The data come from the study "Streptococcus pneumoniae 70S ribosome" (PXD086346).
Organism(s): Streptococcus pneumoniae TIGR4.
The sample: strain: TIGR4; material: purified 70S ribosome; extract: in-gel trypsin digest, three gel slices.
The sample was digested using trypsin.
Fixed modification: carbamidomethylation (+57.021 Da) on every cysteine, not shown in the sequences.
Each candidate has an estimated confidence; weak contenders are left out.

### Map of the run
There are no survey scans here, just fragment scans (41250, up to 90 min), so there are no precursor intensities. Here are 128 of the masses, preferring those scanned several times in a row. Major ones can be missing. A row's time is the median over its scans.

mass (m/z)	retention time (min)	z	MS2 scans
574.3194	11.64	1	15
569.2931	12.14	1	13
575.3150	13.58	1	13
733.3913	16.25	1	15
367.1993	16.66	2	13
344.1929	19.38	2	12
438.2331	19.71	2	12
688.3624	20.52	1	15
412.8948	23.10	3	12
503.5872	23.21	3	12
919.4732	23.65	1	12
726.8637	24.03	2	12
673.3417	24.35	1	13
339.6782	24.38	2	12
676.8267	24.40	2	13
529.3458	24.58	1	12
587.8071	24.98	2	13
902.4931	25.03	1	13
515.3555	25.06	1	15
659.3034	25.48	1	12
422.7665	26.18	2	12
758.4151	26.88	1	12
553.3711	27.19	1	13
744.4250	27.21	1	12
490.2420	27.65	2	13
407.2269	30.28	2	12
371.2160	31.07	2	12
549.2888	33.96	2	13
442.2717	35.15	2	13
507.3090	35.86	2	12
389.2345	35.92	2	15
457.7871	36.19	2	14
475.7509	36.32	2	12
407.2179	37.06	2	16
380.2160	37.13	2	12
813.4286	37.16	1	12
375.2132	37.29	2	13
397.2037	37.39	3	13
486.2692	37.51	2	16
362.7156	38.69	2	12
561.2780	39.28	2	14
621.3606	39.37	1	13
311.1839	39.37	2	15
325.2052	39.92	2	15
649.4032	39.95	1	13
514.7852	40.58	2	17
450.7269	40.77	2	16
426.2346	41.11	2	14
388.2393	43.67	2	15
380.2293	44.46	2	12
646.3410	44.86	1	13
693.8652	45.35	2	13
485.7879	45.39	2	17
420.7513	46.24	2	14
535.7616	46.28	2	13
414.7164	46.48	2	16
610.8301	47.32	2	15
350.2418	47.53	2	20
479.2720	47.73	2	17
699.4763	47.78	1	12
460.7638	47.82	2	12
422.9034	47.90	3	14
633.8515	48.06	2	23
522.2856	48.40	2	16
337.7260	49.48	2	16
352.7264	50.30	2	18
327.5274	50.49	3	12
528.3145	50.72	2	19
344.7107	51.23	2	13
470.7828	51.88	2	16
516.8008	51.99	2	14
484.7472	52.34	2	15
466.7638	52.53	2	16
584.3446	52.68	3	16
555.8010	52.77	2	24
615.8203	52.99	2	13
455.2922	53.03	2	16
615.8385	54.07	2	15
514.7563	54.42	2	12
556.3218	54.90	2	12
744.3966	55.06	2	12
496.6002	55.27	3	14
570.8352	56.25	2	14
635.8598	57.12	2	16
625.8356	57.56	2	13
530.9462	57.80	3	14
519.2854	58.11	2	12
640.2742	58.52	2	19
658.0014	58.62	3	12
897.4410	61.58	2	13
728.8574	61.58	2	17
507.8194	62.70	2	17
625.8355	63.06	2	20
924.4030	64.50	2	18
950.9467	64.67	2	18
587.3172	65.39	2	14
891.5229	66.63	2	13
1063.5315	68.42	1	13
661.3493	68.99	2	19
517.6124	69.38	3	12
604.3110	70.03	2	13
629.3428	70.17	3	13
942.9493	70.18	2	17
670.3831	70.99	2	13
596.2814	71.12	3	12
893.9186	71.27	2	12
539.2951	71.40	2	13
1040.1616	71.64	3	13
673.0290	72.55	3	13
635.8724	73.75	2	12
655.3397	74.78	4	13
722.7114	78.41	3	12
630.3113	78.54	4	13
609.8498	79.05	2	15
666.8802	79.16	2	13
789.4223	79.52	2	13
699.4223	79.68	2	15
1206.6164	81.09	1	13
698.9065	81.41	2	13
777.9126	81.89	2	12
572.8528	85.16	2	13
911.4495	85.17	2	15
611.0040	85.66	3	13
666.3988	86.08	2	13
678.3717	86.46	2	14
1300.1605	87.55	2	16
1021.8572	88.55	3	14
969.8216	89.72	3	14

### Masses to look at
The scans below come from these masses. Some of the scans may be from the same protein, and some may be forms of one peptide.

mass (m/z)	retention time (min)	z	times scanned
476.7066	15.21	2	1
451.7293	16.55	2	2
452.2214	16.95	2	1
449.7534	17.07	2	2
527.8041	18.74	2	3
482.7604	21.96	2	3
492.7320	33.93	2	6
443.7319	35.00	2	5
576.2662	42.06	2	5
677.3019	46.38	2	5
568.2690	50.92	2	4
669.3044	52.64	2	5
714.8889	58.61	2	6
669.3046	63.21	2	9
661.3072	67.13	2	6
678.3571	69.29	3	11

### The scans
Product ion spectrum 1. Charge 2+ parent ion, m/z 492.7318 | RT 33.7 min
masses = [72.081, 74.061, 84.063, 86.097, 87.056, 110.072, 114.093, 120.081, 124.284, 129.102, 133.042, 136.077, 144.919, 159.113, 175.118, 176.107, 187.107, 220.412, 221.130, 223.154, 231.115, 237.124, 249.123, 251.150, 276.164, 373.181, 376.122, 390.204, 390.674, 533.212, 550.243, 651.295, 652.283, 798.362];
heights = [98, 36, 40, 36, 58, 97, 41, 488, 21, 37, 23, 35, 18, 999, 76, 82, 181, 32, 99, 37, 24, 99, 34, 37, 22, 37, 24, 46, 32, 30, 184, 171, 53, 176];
Hits:
1. SVFTCNTR (prob. 0.99)
Protein: DNA-directed RNA polymerase subunit beta' (rpoC, Q97NQ8)
Marked peaks:
- y1, 175.118
- y2, 276.164
- y3, 390.204
- y4, 550.243
- y5, 651.295
- y6, 798.362
- b2, 187.107
- y3-NH3, 373.181
- y4-NH3, 533.212
- y6-H2O^2, 390.674
- a2, 159.113
- FT-CO internal, 221.130
- FT-H2O internal, 231.115
- FT internal, 249.123
- immonium V, 72.081
- immonium T, 74.061
- immonium N, 87.056
- immonium F, 120.081
- immonium C(cam), 133.042

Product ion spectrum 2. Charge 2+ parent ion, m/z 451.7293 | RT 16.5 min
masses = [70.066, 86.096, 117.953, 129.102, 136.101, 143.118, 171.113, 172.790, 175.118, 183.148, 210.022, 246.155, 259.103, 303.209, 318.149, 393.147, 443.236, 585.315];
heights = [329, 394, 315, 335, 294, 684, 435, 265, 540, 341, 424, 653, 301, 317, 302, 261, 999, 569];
Hits:
1. GLM[+15.9949]AAPNGR (prob. 0.99)
Protein: DNA-directed RNA polymerase subunit beta' (rpoC, Q97NQ8)
Marked peaks:
- y1, 175.118
- y4, 443.236
- y6, 585.315
- b2, 171.113
- b3, 318.149
- a2, 143.118
- immonium P, 70.066
- immonium L/I, 86.096

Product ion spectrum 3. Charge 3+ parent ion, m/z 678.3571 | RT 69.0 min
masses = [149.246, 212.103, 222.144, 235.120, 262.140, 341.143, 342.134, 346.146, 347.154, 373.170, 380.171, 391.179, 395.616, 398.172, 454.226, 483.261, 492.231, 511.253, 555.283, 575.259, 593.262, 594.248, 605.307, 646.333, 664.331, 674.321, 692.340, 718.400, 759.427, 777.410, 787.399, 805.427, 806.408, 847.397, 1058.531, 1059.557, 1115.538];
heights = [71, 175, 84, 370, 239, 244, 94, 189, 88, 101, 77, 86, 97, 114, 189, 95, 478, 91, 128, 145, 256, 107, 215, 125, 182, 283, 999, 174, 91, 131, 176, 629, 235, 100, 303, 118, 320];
Hits:
1. HPETGAVIIGPNELITEDK (prob. 0.99)
Protein: DNA-directed RNA polymerase subunit beta' (rpoC, Q97NQ8)
Marked peaks:
- y2, 262.140
- y3, 391.179
- y4, 492.231
- y5, 605.307
- y6, 718.400
- y9, 1058.531
- y10, 1115.538
- b2, 235.120
- b6, 593.262
- b7, 692.340
- b8, 805.427
- y3-H2O, 373.170
- b3-H2O, 346.146
- b6-H2O, 575.259
- b7-H2O, 674.321
- b8-H2O, 787.399
- PN internal, 212.103
- PNE internal, 341.143

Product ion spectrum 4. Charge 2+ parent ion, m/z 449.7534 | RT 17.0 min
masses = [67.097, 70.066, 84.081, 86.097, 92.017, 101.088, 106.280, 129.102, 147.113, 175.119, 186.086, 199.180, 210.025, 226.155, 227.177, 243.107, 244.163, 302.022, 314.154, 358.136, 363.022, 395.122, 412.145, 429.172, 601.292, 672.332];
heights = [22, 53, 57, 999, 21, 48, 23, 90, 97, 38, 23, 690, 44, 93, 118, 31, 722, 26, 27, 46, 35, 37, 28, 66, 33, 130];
Hits:
1. LIANQDPK (prob. 0.98)
Protein: DNA-directed RNA polymerase subunit beta' (rpoC, Q97NQ8)
Marked peaks:
- y1, 147.113
- y2, 244.163
- y5, 601.292
- y6, 672.332
- b2, 227.177
- y1-H2O, 129.102
- y2-H2O, 226.155
- a2, 199.180
- AN internal, 186.086
- NQD internal, 358.136
- ANQD internal, 429.172
- immonium P, 70.066
- immonium K-NH3, 84.081
- immonium L/I, 86.097

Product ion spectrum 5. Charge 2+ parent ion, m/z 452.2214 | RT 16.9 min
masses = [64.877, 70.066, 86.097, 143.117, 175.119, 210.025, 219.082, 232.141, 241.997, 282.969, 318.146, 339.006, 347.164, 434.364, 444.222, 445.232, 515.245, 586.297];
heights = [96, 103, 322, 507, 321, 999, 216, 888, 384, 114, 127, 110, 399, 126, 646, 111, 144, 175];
Compared with scan 2, this peptide measures about 0.98 Da heavier. Recurring here: that scan's b3 and y1. Shifted by that mass: scan 2's y4 to 444.222, y6 to 586.297.
Hits:
1. GLM[+15.9949]AAPN[+0.9840]GR (prob. 0.99)
Protein: DNA-directed RNA polymerase subunit beta' (rpoC, Q97NQ8)
Marked peaks:
- y1, 175.119
- y2, 232.141
- y3, 347.164
- y4, 444.222
- y6, 586.297
- b3, 318.146
- a2, 143.117
- M[+15.9949]A internal, 219.082
- immonium P, 70.066
- immonium L/I, 86.097

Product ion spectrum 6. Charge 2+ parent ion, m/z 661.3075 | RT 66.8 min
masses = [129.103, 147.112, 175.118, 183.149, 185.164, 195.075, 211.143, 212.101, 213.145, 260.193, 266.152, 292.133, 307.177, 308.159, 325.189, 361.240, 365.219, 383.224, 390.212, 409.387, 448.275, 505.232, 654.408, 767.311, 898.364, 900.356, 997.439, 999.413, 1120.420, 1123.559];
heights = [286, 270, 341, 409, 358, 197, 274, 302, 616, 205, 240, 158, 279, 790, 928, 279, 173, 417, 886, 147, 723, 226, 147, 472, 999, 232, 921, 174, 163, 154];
Hits:
1. NPIVMMMDSGAR (prob. 0.99)
Protein: DNA-directed RNA polymerase subunit beta' (rpoC, Q97NQ8)
Marked peaks:
- y1, 175.118
- y4, 390.212
- y5, 505.232
- y7, 767.311
- y8, 898.364
- y9, 997.439
- b2, 212.101
- b3, 325.189
- b2-NH3, 195.075
- b3-H2O, 307.177
- b3-NH3, 308.159
- PI-CO internal, 183.149
- PI internal, 211.143

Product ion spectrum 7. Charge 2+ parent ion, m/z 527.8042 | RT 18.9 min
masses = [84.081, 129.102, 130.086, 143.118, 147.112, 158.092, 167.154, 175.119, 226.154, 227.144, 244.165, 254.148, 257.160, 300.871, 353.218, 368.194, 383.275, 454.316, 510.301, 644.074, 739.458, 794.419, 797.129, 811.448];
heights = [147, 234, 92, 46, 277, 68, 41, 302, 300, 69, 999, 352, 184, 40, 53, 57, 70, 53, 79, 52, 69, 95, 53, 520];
Relative to scan 4, the neutral mass is about 156.10 Da heavier. Shared peaks include scan 4's y1 and y2. Shifted by that mass: that scan's b2 to 383.275 (b3 here).
Hits:
1. RLIANQDPK (prob. 0.99)
Protein: DNA-directed RNA polymerase subunit beta' (rpoC, Q97NQ8)
Marked peaks:
- y1, 147.112
- y2, 244.165
- b3, 383.275
- b4, 454.316
- b7, 811.448
- y1-H2O, 129.102
- y1-NH3, 130.086
- y2-H2O, 226.154
- b7-NH3, 794.419
- immonium K-NH3, 84.081

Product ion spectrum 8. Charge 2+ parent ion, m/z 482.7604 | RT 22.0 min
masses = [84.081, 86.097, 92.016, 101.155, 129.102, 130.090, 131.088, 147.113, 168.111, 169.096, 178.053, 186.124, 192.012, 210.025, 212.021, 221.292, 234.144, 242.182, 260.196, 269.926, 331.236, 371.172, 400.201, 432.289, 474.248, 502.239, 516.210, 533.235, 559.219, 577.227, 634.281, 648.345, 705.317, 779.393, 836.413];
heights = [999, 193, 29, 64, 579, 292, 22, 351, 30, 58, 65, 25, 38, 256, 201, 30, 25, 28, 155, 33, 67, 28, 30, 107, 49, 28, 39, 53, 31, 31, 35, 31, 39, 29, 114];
Hits:
1. KGMTDTALK (prob. 0.99)
Protein: DNA-directed RNA polymerase subunit beta' (rpoC, Q97NQ8)
Marked peaks:
- y1, 147.113
- y2, 260.196
- y3, 331.236
- y4, 432.289
- y6, 648.345
- y7, 779.393
- y8, 836.413
- b2, 186.124
- b5, 533.235
- b6, 634.281
- b7, 705.317
- y1-H2O, 129.102
- b2-H2O, 168.111
- b2-NH3, 169.096
- b4-H2O, 400.201
- b5-NH3, 516.210
- precursor-NH3^2, 474.248
- immonium K-NH3, 84.081
- immonium L/I, 86.097

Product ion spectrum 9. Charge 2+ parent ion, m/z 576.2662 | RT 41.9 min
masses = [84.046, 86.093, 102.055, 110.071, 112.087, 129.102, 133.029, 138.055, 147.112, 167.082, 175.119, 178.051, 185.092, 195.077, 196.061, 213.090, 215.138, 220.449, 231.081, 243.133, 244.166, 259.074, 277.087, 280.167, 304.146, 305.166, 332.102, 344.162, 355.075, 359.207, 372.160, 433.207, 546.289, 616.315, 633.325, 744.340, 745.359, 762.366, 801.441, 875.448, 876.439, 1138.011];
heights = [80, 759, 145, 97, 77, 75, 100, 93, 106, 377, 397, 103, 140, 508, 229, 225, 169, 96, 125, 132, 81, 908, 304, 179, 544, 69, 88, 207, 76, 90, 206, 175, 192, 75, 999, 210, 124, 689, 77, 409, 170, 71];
Hits:
1. EM[+15.9949]IESLEER (prob. 0.99)
Protein: DNA-directed RNA polymerase subunit beta' (rpoC, Q97NQ8)
Marked peaks:
- y1, 175.119
- y3, 433.207
- y4, 546.289
- y5, 633.325
- y6, 762.366
- y7, 875.448
- b2, 277.087
- b2-CH4SO, 213.090
- b2-H2O, 259.074
- b3-H2O, 372.160
- a1, 102.055
- IE-CO internal, 215.138
- IE internal, 243.133
- immonium E-H2O, 84.046
- immonium R-NH3, 112.087

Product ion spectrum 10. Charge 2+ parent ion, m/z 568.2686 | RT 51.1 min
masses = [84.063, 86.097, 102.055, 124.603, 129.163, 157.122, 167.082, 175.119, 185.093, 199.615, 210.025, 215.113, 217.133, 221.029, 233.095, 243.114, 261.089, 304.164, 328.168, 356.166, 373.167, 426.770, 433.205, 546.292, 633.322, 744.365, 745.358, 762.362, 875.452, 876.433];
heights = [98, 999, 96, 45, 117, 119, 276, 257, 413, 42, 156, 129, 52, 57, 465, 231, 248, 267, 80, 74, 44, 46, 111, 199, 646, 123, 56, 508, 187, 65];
Compared with scan 9, the neutral mass is about 16.00 Da lighter. Shared peaks include scan 9's y1, y3, y4, y5, y6 and y7. Moved by the same mass: that scan's b2 to 261.089.
Hits:
1. EMIESLEER (prob. 0.99)
Protein: DNA-directed RNA polymerase subunit beta' (rpoC, Q97NQ8)
Marked peaks:
- y1, 175.119
- y2, 304.164
- y3, 433.205
- y4, 546.292
- y5, 633.322
- y6, 762.362
- y7, 875.452
- b2, 261.089
- y6-H2O, 744.365
- y6-NH3^2, 373.167
- b3-H2O, 356.166
- a1, 102.055
- a2, 233.095
- immonium L/I, 86.097

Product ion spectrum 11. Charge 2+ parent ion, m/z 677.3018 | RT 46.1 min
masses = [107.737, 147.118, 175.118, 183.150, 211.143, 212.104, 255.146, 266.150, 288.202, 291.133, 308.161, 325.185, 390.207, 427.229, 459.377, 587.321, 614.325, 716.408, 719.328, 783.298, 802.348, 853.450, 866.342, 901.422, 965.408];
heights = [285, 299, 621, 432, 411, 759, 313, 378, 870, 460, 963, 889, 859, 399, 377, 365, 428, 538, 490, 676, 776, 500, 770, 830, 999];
Hits:
1. NPIVM[+15.9949]M[+15.9949]MDSGAR (prob. 0.45)
2. NPIVM[+15.9949]MM[+15.9949]DSGAR (prob. 0.45)
Protein: DNA-directed RNA polymerase subunit beta' (rpoC, Q97NQ8)
Marked peaks (first sequence):
- y1, 175.118
- y4, 390.207
- b2, 212.104
- b3, 325.185
- y8-CH4SO, 866.342
- y9-CH4SO, 965.408
- b3-NH3, 308.161

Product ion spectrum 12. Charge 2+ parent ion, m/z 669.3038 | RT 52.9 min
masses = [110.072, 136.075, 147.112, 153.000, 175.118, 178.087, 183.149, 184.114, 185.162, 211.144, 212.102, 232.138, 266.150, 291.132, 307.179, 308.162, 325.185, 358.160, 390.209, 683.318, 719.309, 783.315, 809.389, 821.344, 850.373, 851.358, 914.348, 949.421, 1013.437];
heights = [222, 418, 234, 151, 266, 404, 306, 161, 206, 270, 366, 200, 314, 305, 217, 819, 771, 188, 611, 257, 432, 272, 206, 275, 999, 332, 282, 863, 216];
Against scan 6, this peptide measures about 15.99 Da heavier. Shared peaks include scan 6's b2, b3, y1 and y4. Moved by the same mass: scan 6's y7 to 783.315, y8 to 914.348.
Hits:
1. NPIVMM[+15.9949]MDSGAR (prob. 0.55)
2. NPIVMMM[+15.9949]DSGAR (prob. 0.40)
Protein: DNA-directed RNA polymerase subunit beta' (rpoC, Q97NQ8)
Marked peaks (first sequence):
- y1, 175.118
- y4, 390.209
- y7, 783.315
- y8, 914.348
- b2, 212.102
- b3, 325.185
- y7-CH4SO, 719.309
- y9-CH4SO, 949.421
- b3-H2O, 307.179
- b3-NH3, 308.162

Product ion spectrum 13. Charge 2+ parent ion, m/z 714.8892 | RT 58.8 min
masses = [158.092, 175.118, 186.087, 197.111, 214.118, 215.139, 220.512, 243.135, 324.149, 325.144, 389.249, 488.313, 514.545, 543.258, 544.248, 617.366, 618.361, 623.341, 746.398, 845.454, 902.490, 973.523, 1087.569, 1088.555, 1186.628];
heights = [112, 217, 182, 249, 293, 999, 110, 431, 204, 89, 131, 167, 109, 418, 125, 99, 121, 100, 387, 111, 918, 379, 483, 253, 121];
Hits:
1. EIVNAGVEEVTIR (prob. 0.99)
Protein: DNA-directed RNA polymerase subunit beta' (rpoC, Q97NQ8)
Marked peaks:
- y1, 175.118
- y3, 389.249
- y4, 488.313
- y5, 617.366
- y6, 746.398
- y7, 845.454
- y8, 902.490
- y9, 973.523
- y10, 1087.569
- y11, 1186.628
- b2, 243.135
- y1-NH3, 158.092
- a2, 215.139
- NA internal, 186.087
- VN internal, 214.118

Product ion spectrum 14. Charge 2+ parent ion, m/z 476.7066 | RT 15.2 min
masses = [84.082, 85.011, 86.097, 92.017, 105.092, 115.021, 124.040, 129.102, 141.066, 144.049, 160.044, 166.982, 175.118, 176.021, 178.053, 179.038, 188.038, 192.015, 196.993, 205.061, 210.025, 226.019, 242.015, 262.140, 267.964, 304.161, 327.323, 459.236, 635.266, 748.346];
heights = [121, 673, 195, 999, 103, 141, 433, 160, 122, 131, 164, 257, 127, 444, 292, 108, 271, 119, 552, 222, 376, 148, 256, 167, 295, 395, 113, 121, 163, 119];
Hits:
1. GM[+15.9949]ITDDER (prob. 0.99)
Protein: DNA-directed RNA polymerase subunit beta' (rpoC, Q97NQ8)
Marked peaks:
- y1, 175.118
- y2, 304.161
- y5, 635.266
- y6, 748.346
- b2, 205.061
- b2-CH4SO, 141.066
- immonium L/I, 86.097

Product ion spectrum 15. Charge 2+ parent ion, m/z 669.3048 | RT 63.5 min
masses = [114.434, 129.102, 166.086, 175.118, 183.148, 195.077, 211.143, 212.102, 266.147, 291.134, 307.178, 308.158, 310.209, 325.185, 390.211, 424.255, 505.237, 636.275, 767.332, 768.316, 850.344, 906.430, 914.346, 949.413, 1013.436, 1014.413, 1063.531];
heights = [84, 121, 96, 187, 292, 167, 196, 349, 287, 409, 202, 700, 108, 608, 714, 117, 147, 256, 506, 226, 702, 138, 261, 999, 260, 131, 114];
Compared with scan 6, the neutral mass is about 15.99 Da heavier. Shared peaks include that scan's b2, b3, y1, y4 and y5. Shifted by that mass: scan 6's y8 to 914.346, y9 to 1013.436.
Hits:
1. NPIVMM[+15.9949]MDSGAR (prob. 0.55)
2. NPIVM[+15.9949]MMDSGAR (prob. 0.40)
Protein: DNA-directed RNA polymerase subunit beta' (rpoC, Q97NQ8)
Marked peaks (first sequence):
- y1, 175.118
- y4, 390.211
- y5, 505.237
- y6, 636.275
- y8, 914.346
- y9, 1013.436
- b2, 212.102
- b3, 325.185
- b4, 424.255
- b2-NH3, 195.077
- b3-H2O, 307.178
- b3-NH3, 308.158
- PI-CO internal, 183.148
- PI internal, 211.143
- PIV internal, 310.209

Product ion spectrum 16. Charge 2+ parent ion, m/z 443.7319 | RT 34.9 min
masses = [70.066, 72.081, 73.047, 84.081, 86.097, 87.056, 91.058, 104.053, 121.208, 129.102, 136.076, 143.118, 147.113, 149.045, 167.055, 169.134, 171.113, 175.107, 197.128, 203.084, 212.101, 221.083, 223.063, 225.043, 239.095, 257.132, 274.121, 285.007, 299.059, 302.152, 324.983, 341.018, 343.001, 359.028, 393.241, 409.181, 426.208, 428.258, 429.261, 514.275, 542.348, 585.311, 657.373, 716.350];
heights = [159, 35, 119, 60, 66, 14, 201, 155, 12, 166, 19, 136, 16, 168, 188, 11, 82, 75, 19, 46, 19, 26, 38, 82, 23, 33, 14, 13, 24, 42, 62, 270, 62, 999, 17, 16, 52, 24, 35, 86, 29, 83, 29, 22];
Compared with scan 2, the neutral mass is about 15.99 Da lighter. Shared peaks include scan 2's b2 and y6. Moved by the same mass: scan 2's b3 to 302.152.
Hits:
1. GLMAAPNGR (prob. 0.90)
Protein: DNA-directed RNA polymerase subunit beta' (rpoC, Q97NQ8)
Marked peaks:
- y5, 514.275
- y6, 585.311
- y7, 716.350
- b2, 171.113
- b3, 302.152
- y4-NH3, 426.208
- a2, 143.118
- MAA internal, 274.121
- immonium P, 70.066
- immonium L/I, 86.097
- immonium N, 87.056
- immonium M, 104.053

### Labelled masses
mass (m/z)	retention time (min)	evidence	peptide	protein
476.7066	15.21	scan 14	GM[+15.9949]ITDDER	rpoC
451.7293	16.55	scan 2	GLM[+15.9949]AAPNGR	rpoC
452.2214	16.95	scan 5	GLM[+15.9949]AAPN[+0.9840]GR	rpoC
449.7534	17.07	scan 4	LIANQDPK	rpoC
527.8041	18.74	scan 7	RLIANQDPK	rpoC
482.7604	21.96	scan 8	KGMTDTALK	rpoC
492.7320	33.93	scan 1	SVFTCNTR	rpoC
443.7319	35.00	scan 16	GLMAAPNGR	rpoC
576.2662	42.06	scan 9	EM[+15.9949]IESLEER	rpoC
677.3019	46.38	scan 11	NPIVM[+15.9949]M[+15.9949]MDSGAR (site uncertain)	rpoC
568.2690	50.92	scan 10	EMIESLEER	rpoC
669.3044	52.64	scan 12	NPIVMM[+15.9949]MDSGAR (site uncertain)	rpoC
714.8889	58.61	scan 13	EIVNAGVEEVTIR	rpoC
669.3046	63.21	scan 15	NPIVMM[+15.9949]MDSGAR (site uncertain)	rpoC
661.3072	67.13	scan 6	NPIVMMMDSGAR	rpoC
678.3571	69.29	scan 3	HPETGAVIIGPNELITEDK	rpoC

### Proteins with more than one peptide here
- Scans 1, 2, 3, 4, 5, 6, 7, 8, 9, 10, 11, 12, 13, 14, 15 and 16: 10 peptides of DNA-directed RNA polymerase subunit beta' (rpoC, Q97NQ8). These scans cover residues 690-697, 715-735, 749-757, 785-793, 834-842, 854-872 and 875-895 of its 1225 residues.